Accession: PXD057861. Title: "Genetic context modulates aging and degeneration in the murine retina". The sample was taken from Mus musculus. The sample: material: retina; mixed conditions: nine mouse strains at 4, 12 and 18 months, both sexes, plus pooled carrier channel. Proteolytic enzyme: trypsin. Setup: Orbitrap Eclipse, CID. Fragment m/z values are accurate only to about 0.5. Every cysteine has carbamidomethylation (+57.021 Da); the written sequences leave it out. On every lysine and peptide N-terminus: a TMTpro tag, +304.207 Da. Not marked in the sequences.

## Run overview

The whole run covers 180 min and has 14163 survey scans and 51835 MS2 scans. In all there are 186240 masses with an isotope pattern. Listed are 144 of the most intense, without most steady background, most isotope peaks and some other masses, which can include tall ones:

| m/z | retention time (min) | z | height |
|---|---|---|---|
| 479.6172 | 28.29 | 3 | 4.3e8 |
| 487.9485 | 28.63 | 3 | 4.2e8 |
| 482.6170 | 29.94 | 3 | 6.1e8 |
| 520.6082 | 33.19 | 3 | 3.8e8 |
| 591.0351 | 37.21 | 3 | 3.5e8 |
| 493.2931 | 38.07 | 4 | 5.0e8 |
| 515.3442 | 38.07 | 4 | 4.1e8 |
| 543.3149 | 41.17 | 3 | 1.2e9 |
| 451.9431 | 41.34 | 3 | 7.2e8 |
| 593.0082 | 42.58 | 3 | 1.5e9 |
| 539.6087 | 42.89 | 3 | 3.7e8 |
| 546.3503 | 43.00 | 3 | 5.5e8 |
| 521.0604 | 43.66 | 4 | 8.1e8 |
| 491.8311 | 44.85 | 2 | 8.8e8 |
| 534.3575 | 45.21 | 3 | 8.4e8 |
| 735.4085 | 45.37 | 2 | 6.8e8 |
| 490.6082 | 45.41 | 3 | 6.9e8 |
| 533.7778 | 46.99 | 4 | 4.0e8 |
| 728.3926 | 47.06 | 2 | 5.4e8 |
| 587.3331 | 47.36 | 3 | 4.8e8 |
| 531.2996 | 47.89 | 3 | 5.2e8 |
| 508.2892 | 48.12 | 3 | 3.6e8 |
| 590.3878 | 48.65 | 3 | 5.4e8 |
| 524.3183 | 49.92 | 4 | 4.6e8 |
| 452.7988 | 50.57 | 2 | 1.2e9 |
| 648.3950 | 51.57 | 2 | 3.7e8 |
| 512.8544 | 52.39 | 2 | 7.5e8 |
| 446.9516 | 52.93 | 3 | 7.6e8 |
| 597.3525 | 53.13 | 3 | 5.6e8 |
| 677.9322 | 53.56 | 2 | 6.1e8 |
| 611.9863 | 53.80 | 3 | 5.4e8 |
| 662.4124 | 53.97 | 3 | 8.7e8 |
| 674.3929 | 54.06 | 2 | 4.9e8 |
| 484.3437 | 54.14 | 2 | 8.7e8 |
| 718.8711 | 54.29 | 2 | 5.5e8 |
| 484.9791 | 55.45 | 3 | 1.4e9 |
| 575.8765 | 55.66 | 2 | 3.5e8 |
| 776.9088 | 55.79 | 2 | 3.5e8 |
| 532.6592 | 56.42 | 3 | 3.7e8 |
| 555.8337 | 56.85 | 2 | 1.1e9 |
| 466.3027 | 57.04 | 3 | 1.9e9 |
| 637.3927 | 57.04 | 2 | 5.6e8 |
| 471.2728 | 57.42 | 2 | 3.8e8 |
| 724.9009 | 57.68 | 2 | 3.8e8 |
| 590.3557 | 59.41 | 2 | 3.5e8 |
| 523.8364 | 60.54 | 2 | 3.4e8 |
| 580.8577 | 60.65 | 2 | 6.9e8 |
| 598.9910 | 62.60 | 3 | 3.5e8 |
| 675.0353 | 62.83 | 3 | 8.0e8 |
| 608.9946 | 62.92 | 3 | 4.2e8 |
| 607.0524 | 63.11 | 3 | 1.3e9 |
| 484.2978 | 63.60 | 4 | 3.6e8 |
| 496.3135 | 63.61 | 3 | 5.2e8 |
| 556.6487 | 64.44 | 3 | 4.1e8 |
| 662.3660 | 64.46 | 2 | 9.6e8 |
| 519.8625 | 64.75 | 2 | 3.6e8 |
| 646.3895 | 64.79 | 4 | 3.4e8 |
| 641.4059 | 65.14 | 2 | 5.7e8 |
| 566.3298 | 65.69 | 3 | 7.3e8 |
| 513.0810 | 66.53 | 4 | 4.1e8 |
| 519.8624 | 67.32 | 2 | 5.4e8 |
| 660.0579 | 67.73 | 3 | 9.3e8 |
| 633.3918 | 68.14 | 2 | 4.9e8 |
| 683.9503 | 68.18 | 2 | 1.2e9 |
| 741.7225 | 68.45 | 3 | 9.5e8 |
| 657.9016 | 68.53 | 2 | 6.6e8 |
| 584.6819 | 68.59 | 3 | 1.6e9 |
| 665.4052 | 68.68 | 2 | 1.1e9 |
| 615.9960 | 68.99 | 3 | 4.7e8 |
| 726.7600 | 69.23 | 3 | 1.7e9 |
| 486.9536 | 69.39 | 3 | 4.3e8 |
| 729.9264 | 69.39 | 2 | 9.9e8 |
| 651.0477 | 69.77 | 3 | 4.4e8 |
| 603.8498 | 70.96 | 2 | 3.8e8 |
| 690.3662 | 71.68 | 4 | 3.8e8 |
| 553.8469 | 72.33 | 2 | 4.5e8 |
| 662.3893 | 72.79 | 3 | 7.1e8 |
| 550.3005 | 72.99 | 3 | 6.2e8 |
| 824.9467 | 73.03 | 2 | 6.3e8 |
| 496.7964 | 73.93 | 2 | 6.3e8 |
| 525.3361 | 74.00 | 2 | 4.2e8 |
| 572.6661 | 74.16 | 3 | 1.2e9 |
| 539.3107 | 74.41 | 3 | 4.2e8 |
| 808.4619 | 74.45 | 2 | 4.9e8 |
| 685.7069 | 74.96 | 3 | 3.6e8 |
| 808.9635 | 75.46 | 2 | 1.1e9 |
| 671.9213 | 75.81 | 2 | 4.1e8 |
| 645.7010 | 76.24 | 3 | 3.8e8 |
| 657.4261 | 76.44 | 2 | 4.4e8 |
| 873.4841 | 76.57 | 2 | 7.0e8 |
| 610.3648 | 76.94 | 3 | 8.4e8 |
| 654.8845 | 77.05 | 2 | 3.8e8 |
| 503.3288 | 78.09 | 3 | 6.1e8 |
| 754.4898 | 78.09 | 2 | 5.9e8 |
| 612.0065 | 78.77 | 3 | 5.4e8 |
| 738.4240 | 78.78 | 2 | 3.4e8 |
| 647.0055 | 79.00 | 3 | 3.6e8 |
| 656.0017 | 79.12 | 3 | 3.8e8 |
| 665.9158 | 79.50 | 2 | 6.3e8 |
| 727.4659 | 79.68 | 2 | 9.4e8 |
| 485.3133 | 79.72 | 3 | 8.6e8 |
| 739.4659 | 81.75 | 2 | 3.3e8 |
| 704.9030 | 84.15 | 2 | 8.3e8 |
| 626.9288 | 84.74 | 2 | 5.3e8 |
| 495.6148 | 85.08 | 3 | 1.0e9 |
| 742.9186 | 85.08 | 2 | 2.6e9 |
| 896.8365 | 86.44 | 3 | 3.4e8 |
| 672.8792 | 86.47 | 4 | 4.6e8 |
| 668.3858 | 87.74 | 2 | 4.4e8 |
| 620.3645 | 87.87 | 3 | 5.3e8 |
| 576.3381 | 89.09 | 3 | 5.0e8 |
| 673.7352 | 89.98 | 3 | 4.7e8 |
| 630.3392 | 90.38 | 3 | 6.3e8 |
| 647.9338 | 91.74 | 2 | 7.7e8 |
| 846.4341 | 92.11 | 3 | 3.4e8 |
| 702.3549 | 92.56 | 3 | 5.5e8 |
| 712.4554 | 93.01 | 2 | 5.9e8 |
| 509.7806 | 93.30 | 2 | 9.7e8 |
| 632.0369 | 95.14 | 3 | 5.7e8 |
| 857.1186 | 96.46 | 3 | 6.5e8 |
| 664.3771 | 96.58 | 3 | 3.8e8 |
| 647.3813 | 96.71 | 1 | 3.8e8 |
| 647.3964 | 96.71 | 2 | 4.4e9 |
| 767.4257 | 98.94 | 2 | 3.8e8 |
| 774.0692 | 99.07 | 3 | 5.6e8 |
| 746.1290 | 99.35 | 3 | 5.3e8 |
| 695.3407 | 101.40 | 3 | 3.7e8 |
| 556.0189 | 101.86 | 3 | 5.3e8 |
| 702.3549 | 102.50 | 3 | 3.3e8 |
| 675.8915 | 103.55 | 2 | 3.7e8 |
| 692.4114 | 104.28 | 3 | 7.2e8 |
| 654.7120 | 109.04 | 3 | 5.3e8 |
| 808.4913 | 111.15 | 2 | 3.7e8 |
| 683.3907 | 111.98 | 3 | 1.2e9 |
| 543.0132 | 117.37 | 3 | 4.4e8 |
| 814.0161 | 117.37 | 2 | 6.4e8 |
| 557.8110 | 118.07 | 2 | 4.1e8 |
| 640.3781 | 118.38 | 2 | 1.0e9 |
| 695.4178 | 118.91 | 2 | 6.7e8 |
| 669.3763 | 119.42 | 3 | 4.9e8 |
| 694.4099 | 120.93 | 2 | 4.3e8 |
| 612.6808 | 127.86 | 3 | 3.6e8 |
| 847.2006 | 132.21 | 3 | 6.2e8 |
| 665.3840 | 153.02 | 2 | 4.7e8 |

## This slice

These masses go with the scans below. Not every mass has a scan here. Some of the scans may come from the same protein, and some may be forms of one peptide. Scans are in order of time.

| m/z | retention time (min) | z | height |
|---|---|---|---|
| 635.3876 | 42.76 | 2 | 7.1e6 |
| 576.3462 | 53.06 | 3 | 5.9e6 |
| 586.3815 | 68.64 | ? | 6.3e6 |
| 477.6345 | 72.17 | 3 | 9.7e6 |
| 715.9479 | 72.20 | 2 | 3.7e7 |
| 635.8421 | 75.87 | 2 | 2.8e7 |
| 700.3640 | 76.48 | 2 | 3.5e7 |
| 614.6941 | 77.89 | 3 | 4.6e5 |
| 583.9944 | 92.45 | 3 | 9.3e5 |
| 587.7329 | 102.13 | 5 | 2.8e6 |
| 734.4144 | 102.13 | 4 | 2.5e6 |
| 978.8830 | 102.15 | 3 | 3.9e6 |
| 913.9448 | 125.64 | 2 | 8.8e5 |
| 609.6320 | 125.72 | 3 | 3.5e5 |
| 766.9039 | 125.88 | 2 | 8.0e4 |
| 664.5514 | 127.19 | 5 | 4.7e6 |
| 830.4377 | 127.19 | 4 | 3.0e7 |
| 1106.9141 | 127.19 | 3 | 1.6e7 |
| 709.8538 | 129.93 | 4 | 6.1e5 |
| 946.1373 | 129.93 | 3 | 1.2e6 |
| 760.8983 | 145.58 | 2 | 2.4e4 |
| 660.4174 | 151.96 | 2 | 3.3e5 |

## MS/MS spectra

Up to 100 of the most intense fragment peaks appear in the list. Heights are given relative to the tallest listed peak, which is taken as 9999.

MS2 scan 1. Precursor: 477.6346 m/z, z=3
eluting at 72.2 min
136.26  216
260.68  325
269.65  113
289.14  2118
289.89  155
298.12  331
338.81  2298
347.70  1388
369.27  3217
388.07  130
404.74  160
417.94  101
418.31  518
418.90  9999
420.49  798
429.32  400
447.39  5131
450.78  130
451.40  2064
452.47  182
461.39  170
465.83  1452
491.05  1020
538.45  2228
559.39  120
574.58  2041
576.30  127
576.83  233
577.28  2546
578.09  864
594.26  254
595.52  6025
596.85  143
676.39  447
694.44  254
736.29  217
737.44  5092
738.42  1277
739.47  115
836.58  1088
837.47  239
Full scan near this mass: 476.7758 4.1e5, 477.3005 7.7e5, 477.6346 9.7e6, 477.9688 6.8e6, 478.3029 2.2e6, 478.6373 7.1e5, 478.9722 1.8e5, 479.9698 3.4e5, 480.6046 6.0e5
Potential peptides:
- GVLYVGSK - near certain, 99%
Protein: Beta-synuclein (Sncb, Q91ZZ3) (or a close relative)
Annotated peaks: y1 = 451.40 | y2 = 538.45 | y3 = 595.52 | y3(2+) = 298.12 | y4 = 694.44 | y4(2+) = 347.70 | y5(2+) = 429.32 | b3 = 574.58 | b4 = 737.44 | b4(2+) = 369.27 | b5 = 836.58 | b5(2+) = 418.90 | b6(2+) = 447.39 | b7(2+) = 491.05 | y3-H2O = 577.28 | y4-H2O(2+) = 338.81 | y5-H2O(2+) = 420.49 | immonium Y = 136.26 | y1 isotope = 452.47 | y3-H2O isotope = 578.09 | b4 isotope = 738.42 | b5 isotope = 837.47

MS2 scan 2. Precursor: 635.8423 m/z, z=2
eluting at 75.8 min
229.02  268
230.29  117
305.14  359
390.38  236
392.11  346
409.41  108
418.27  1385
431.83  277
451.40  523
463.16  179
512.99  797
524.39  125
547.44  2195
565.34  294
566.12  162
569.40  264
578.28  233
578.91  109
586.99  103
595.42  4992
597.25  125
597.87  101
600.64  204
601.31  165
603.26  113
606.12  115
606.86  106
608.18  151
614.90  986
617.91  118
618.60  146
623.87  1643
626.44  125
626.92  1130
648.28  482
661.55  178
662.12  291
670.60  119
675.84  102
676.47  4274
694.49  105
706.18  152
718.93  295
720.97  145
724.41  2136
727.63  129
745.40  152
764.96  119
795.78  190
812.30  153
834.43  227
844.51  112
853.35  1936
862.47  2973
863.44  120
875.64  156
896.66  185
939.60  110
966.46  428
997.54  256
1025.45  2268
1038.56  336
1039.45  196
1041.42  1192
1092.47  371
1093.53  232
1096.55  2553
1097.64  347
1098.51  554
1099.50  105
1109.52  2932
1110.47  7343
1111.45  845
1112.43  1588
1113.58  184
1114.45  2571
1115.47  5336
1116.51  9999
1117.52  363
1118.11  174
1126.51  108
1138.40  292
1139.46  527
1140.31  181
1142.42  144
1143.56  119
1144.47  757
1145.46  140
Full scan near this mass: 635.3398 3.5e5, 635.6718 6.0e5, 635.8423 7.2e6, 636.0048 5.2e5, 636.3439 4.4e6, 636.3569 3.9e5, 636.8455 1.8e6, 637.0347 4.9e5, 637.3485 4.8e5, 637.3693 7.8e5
Potential peptides:
- LEEWYAR - near certain, 99%
Protein: Clathrin light chain A (Clta, O08585)
Annotated peaks: y4 = 595.42 | y5 = 724.41 | y6 = 853.35 | b1 = 418.27 | b2 = 547.44 | b3 = 676.47 | b4 = 862.47 | b5 = 1025.45 | b6 = 1096.55 | y2-NH3 = 229.02 | y3-NH3 = 392.11 | y4-NH3 = 578.28 | a1 = 390.38 | a3 = 648.28 | a4 = 834.43 | a5 = 997.54 | precursor-H2O(2+) = 626.92 | b4 isotope = 863.44 | b6 isotope = 1097.64

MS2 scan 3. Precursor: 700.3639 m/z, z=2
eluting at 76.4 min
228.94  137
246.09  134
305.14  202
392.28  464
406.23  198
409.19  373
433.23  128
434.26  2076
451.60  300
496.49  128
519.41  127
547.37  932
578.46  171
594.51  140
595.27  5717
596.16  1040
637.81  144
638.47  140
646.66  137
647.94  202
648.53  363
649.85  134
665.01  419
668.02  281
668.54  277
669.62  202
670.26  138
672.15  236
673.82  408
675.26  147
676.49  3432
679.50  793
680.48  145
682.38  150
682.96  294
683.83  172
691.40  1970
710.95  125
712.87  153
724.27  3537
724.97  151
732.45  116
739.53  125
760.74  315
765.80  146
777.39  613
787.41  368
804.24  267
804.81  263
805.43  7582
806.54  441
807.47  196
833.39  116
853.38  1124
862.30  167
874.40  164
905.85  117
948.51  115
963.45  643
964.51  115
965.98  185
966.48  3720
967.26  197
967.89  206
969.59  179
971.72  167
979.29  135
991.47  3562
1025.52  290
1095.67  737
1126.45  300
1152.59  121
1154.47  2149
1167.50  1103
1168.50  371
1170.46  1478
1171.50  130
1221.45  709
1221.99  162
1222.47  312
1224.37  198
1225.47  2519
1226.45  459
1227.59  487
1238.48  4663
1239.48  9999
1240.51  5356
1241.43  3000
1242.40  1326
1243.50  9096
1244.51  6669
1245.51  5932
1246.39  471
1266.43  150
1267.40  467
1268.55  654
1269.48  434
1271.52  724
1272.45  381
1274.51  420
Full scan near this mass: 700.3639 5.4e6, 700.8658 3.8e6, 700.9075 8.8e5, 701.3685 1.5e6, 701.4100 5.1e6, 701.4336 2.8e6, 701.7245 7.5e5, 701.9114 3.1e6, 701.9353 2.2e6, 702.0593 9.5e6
Compared with scan 2, this peptide measures about 129.04 Da heavier. Shared peaks include that scan's y4, y5 and y6. Shifted by that mass: that scan's b1 to 547.37 (b2 here), b2 to 676.49 (b3 here), b3 to 805.43 (b4 here), b4 to 991.47 (b5 here), b5 to 1154.47 (b6 here).
Potential peptides:
- ELEEWYAR - near certain, 99%
Protein: Clathrin light chain A (Clta, O08585)
Annotated peaks: y3 = 409.19 | y4 = 595.27 | y5 = 724.27 | y6 = 853.38 | y7 = 966.48 | b1 = 434.26 | b2 = 547.37 | b3 = 676.49 | b4 = 805.43 | b5 = 991.47 | b6 = 1154.47 | b7 = 1225.47 | y3-NH3 = 392.28 | b4-H2O = 787.41 | a3 = 648.53 | a4 = 777.39 | precursor-H2O(2+) = 691.40 | y4 isotope = 596.16 | b4 isotope = 806.54 | b7 isotope = 1226.45

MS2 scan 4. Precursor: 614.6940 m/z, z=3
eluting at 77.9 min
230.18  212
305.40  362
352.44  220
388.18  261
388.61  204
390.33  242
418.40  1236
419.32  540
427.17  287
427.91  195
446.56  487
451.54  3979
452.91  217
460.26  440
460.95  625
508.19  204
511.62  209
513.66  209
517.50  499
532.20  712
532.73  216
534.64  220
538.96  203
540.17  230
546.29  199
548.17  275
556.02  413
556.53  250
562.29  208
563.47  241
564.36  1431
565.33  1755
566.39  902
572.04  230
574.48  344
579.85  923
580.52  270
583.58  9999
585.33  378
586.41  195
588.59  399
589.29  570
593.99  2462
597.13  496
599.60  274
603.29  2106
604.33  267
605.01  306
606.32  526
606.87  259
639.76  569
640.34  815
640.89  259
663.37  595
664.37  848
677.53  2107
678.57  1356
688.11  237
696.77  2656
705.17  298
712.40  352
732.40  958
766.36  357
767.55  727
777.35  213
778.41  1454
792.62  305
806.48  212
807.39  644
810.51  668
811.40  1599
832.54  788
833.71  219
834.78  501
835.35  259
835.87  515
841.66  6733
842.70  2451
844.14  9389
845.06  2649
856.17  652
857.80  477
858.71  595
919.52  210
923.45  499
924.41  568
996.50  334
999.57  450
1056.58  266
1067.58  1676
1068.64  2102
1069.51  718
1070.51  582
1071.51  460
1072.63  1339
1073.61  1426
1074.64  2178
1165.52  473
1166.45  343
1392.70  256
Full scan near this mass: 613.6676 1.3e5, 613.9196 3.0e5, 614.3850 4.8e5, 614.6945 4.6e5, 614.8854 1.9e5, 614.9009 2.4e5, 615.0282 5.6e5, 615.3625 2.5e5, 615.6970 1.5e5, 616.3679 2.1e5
Potential peptides:
- RLESEMDILK - very likely, 90%
Protein: RAB11-binding protein RELCH (Relch, Q148V7)
Annotated peaks: y1 = 451.54 | y2 = 564.36 | y3 = 677.53 | y4 = 792.62 | y5 = 923.45 | b5 = 919.52 | b5(2+) = 460.26 | b7 = 1165.52 | b7(2+) = 583.58 | b8(2+) = 640.34 | b9(2+) = 696.77 | b7 isotope = 1166.45

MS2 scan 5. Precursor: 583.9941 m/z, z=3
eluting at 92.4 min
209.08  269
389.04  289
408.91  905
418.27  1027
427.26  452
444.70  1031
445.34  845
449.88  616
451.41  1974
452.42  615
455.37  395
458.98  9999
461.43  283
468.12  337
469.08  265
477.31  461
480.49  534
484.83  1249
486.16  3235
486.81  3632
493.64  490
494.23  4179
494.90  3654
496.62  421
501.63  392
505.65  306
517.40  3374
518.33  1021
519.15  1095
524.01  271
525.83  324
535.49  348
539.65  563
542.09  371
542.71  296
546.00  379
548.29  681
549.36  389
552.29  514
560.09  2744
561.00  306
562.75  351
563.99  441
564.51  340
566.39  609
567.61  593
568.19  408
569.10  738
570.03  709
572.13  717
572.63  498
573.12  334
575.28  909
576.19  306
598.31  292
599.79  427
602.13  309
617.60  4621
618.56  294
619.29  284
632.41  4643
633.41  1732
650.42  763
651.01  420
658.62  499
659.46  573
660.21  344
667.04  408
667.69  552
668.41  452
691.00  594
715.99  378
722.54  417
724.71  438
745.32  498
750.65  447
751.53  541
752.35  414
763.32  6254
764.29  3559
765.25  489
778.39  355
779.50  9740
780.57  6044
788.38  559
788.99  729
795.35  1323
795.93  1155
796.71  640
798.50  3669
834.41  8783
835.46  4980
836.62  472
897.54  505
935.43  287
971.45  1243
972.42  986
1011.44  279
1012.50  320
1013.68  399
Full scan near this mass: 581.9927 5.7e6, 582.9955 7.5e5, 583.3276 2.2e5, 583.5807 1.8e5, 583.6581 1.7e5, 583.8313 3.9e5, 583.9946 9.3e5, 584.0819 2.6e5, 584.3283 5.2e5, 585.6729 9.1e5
Potential peptides:
- ITLFHAMDTLQR - near certain, 99%
Protein: Metastasis-associated protein MTA2 (Mta2, Q9R190)
Annotated peaks: y4 = 517.40 | y6 = 763.32 | y7 = 834.41 | y8 = 971.45 | y8(2+) = 486.16 | b1 = 418.27 | b4 = 779.50 | b5(2+) = 458.98 | b6(2+) = 494.23 | b8(2+) = 617.60 | y7-H2O(2+) = 408.91 | b7(2+) or y9(2+) = 560.09 | b3 or y5 = 632.41 | y4 isotope = 518.33 | y6 isotope = 764.29 | b4 isotope = 780.57 | y7 isotope = 835.46 | y8 isotope = 972.42

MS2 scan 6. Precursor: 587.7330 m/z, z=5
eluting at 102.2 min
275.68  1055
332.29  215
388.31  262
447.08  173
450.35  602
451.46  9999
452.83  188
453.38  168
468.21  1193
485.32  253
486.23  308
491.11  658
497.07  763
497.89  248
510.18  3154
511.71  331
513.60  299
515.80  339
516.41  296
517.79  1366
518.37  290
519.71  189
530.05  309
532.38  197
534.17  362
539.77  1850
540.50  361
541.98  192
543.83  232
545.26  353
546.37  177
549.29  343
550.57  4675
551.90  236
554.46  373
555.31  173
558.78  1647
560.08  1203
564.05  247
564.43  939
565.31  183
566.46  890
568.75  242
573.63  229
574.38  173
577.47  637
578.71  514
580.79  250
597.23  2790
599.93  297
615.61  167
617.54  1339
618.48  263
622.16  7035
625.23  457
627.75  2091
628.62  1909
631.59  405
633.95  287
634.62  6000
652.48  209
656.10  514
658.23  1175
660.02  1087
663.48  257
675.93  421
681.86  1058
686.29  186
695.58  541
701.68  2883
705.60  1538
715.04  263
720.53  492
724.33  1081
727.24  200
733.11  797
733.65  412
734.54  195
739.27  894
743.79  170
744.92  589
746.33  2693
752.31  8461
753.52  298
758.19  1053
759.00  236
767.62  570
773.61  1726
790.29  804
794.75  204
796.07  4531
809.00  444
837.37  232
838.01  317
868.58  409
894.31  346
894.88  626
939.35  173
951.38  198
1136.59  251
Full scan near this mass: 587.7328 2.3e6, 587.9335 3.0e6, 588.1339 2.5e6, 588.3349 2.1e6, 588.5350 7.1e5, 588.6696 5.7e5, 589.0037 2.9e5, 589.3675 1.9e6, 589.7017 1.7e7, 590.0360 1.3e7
Potential peptides:
- EQASHLGGAVFSGAGNIAAATGLVK - near certain, 99%
Protein: Beta-synuclein (Sncb, Q91ZZ3)
Annotated peaks: y1 = 451.46 | y2 = 550.57 | y2(2+) = 275.68 | y3 = 663.48 | y8(2+) = 517.79 | y11(2+) = 660.02 | y12(2+) = 695.58 | y13(2+) = 724.33 | y14(2+) = 767.62 | y21(3+) = 739.27 | b10(2+) = 627.75 | b11(2+) = 701.68 | b12(2+) = 744.92 | b13(2+) = 773.61 | b14(2+) = 809.00 | b22(2+) = 1136.59

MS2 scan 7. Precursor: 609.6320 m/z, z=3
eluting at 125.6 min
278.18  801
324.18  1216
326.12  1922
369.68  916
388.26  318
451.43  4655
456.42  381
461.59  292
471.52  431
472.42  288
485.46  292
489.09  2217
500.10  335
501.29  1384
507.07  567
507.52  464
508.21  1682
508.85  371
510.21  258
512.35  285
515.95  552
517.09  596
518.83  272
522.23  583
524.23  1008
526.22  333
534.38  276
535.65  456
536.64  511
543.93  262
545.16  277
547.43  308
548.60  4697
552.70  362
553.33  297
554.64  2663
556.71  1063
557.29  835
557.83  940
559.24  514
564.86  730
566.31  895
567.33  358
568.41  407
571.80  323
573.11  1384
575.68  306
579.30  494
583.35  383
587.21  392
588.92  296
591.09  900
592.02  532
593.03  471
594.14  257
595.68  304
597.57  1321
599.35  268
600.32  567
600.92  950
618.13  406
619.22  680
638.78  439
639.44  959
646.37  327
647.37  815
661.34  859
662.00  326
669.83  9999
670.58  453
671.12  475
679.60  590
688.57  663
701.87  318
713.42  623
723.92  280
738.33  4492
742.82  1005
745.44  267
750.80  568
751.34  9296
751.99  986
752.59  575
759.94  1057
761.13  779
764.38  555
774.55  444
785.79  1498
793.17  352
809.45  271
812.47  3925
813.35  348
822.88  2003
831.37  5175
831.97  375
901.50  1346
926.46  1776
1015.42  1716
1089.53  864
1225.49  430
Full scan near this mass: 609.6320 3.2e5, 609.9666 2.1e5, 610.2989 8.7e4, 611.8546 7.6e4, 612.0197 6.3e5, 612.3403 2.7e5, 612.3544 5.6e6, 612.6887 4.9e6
Potential peptides:
- SSCVYNPIIYCF - near certain, 99%
Protein: Short-wave-sensitive opsin 1 (Opn1sw, P51491)
Annotated peaks: y2 = 326.12 | y3 = 489.09 | y6 = 812.47 | y7 = 926.46 | y8 = 1089.53 | b3 = 639.44 | b4 = 738.33 | b5 = 901.50 | b6 = 1015.42 | b6(2+) = 508.21 | b7(2+) = 556.71 | b8 = 1225.49 | b9(2+) = 669.83 | b10(2+) = 751.34 | b11(2+) = 831.37 | a2 or b5(2+) = 451.43 | y6 isotope = 813.35

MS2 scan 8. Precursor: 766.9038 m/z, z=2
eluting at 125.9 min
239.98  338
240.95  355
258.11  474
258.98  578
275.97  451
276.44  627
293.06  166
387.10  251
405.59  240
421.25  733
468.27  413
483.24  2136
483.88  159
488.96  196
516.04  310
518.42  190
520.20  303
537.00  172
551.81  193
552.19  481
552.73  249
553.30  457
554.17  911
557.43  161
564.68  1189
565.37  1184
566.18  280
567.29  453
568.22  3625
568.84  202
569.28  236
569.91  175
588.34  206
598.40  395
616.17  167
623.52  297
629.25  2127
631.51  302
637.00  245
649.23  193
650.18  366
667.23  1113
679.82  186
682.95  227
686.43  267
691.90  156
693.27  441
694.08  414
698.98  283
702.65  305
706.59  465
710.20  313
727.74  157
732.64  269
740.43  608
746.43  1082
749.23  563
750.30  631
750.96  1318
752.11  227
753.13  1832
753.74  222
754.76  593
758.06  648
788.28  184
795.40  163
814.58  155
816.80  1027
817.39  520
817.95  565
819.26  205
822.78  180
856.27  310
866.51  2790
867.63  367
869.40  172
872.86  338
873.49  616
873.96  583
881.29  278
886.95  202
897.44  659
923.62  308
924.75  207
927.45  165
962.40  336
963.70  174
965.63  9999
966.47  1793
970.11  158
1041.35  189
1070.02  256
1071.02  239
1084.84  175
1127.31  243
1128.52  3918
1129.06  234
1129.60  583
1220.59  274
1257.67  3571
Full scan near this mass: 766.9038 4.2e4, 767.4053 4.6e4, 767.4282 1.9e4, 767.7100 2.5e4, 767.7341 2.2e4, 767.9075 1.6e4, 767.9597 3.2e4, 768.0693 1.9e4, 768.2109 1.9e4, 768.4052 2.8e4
Potential peptides:
- YVWLVYEQE - near certain, 99%
Protein: Phosphatidylethanolamine-binding protein 1 (Pebp1, P70296)
Annotated peaks: y2 = 275.97 | y4 = 568.22 | y5 = 667.23 | b1 = 468.27 | b2 = 567.29 | b3 = 753.13 | b4 = 866.51 | b5 = 965.63 | b6 = 1128.52 | b7 = 1257.67 | y2-H2O = 258.11 | y3-H2O = 387.10 | b4 isotope = 867.63

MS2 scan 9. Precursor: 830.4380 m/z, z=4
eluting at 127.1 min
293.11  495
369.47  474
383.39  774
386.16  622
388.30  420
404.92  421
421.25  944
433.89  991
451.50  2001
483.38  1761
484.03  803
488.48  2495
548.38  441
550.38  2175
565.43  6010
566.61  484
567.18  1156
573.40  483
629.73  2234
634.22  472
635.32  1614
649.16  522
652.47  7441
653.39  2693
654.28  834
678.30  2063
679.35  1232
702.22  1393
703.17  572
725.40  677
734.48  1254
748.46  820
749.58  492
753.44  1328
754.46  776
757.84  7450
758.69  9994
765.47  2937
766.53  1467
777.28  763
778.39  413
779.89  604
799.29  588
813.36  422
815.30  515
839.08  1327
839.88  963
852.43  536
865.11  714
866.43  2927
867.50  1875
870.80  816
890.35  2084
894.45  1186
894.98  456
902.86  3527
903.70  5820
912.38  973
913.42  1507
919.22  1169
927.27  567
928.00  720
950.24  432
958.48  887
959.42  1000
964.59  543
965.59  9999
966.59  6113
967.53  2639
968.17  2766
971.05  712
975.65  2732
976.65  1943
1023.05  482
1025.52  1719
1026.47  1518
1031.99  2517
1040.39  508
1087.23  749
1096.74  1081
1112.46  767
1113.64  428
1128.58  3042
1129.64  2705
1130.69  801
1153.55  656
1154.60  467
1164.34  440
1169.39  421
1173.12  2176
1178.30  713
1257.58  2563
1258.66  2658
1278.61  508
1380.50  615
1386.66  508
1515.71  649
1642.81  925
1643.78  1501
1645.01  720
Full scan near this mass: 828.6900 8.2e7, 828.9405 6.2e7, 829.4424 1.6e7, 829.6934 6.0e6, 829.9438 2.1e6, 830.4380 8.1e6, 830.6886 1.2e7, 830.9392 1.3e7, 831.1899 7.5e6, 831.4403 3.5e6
Compared with scan 8, this peptide measures about 1785.93 Da heavier. The peaks in common include scan 8's b2, b3, b4, b5, b6 and b7.
Potential peptides:
- YVWLVYEQEQPLSCDEPILSNK - near certain, 99%
Protein: Phosphatidylethanolamine-binding protein 1 (Pebp1, P70296)
Annotated peaks: y1 = 451.50 | y2 = 565.43 | y3 = 652.47 | y4 = 765.47 | y4(2+) = 383.39 | y6 = 975.65 | y6(2+) = 488.48 | y12(2+) = 839.08 | y13(2+) = 902.86 | y15(2+) = 1031.99 | b2 = 567.18 | b3 = 753.44 | b4 = 866.43 | b4(2+) = 433.89 | b5 = 965.59 | b6 = 1128.58 | b7 = 1257.58 | b9(2+) = 757.84 | b10 = 1642.81 | b11(2+) = 870.80 | b12(2+) = 927.27 | y2-NH3 = 548.38 | y3-NH3 = 635.32 | y4-NH3 = 748.46 | a3 = 725.40 | y14-H2O(2+) or y6-NH3 = 958.48 | y2 isotope = 566.61 | y3 isotope = 653.39 | y4-NH3 isotope = 749.58 | b3 isotope = 754.46 | y4 isotope = 766.53 | b4 isotope = 867.50 | b5 isotope = 966.59 | y6 isotope = 976.65 | b6 isotope = 1129.64

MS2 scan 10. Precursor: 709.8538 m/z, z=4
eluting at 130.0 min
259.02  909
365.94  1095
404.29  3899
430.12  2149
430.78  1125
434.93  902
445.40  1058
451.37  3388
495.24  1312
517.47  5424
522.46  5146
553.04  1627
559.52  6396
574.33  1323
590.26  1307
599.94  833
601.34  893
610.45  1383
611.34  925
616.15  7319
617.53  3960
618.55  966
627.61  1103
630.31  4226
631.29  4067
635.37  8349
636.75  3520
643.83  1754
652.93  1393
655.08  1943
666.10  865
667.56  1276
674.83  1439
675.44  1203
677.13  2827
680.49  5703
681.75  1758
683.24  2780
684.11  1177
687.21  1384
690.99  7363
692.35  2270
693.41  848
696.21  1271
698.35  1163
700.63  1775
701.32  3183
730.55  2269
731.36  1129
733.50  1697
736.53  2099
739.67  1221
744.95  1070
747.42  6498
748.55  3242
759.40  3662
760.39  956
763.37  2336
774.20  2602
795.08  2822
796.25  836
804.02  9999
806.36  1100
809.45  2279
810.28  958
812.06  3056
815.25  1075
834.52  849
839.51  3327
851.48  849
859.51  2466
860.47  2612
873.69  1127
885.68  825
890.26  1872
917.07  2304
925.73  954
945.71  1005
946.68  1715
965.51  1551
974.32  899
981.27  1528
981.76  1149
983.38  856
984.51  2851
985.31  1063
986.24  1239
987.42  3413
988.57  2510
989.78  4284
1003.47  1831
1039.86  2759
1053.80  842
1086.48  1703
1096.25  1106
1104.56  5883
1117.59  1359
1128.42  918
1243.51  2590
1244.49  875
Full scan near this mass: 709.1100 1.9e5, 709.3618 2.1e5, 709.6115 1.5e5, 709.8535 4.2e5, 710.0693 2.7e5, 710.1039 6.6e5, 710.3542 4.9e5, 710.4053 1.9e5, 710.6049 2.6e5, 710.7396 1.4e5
Potential peptides:
- IAQLEEELEEEQSNMELLNDR - near certain, 99%
Protein: Myosin-10 (Myh10, Q61879)
Annotated peaks: y3 = 404.29 | y4 = 517.47 | y5 = 630.31 | y6 = 759.40 | y10(2+) = 610.45 | y11(2+) = 674.83 | y12(2+) = 739.67 | y13(2+) = 804.02 | y14(2+) = 860.47 | y16(2+) = 989.78 | b3 = 617.53 | b4 = 730.55 | b5 = 859.51 | b7 = 1117.59 | b10(2+) = 744.95 | b11(2+) = 809.45 | b12(2+) = 873.69 | b13(2+) = 917.07 | b14(2+) = 974.32 | b15(2+) = 1039.86 | b3 isotope = 618.55 | b4 isotope = 731.36 | y6 isotope = 760.39

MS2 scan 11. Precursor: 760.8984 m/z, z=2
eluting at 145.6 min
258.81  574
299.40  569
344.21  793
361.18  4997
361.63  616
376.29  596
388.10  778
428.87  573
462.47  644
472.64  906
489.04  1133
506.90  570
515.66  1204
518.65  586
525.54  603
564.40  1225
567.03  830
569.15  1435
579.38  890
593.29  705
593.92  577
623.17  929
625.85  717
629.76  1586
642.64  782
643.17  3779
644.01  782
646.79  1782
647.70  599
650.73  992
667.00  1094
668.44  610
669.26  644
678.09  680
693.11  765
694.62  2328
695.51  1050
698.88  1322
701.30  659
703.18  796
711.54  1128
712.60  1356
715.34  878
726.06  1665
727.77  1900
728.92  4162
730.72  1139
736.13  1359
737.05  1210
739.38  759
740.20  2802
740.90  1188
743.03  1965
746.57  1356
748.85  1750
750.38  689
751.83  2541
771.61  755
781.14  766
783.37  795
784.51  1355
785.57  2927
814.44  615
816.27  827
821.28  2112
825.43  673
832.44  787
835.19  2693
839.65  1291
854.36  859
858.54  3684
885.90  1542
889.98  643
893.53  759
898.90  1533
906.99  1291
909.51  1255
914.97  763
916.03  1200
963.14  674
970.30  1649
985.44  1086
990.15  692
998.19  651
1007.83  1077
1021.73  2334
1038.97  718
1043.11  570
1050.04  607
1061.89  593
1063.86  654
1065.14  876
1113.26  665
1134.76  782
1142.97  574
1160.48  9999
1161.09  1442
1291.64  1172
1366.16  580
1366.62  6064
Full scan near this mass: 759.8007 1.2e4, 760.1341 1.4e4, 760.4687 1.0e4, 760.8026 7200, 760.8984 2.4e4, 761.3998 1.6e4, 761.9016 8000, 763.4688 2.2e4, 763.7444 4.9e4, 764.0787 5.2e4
Potential peptides:
- AFFDIFDWR - very likely, 95%
Protein: Monocarboxylate transporter 1 (Slc16a1, P53986)
Annotated peaks: y2 = 361.18 | y4 = 623.17 | b1 = 376.29 | b4 = 785.57 | b7 = 1160.48 | y2-NH3 = 344.21 | precursor-H2O(2+) = 751.83

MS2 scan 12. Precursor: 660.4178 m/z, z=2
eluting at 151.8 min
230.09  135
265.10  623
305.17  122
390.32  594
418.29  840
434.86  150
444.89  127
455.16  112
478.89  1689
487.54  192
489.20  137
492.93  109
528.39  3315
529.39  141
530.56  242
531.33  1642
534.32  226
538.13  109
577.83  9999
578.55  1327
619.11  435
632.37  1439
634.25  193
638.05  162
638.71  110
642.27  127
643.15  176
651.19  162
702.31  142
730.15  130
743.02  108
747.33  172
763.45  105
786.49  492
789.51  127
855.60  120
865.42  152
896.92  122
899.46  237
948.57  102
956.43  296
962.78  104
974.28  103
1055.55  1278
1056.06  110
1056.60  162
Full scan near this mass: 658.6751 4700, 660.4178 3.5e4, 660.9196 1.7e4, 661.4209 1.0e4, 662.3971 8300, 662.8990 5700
Potential peptides:
- LLSPALGVVF - near certain, 99%
Protein: Microtubule-associated protein 1S (Map1s, Q8C052)
Annotated peaks: y2 = 265.10 | y5 = 534.32 | b1 = 418.29 | b2 = 531.33 | b5 = 786.49 | b6 = 899.46 | b7 = 956.43 | b8 = 1055.55 | a1 = 390.32

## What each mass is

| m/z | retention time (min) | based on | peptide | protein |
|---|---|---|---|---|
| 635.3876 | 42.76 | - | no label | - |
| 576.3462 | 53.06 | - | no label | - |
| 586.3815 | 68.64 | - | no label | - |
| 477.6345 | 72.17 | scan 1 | GVLYVGSK | Sncb (or a close relative) |
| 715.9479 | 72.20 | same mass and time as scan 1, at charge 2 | GVLYVGSK | Sncb (or a close relative) |
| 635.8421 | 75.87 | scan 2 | LEEWYAR | Clta |
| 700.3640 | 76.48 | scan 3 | ELEEWYAR | Clta |
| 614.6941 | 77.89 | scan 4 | RLESEMDILK | Relch |
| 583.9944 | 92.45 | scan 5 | ITLFHAMDTLQR | Mta2 |
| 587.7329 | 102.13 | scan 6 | EQASHLGGAVFSGAGNIAAATGLVK | Sncb |
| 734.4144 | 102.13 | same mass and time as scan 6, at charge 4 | EQASHLGGAVFSGAGNIAAATGLVK | Sncb |
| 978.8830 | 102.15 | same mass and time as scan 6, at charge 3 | EQASHLGGAVFSGAGNIAAATGLVK | Sncb |
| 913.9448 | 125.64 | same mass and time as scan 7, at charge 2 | SSCVYNPIIYCF | Opn1sw |
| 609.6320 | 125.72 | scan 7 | SSCVYNPIIYCF | Opn1sw |
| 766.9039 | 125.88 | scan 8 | YVWLVYEQE | Pebp1 |
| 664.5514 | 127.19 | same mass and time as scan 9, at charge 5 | YVWLVYEQEQPLSCDEPILSNK | Pebp1 |
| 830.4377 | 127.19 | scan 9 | YVWLVYEQEQPLSCDEPILSNK | Pebp1 |
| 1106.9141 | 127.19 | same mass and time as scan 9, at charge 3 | YVWLVYEQEQPLSCDEPILSNK | Pebp1 |
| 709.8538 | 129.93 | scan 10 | IAQLEEELEEEQSNMELLNDR | Myh10 |
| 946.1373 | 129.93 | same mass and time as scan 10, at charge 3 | IAQLEEELEEEQSNMELLNDR | Myh10 |
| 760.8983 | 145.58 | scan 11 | AFFDIFDWR | Slc16a1 |
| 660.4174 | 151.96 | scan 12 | LLSPALGVVF | Map1s |

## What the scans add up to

- Scans 1 and 6: 2 peptides of Beta-synuclein (Sncb, Q91ZZ3). These scans cover residues 36-43 and 60-84 of its 133 residues. 1 of the peptides could also come from a close relative.
- Scans 2 and 3: 2 peptides of Clathrin light chain A (Clta, O08585). These scans cover residues 141-148 of its 235 residues.
- Scans 8 and 9: 2 peptides of Phosphatidylethanolamine-binding protein 1 (Pebp1, P70296). These scans cover residues 120-141 of its 187 residues.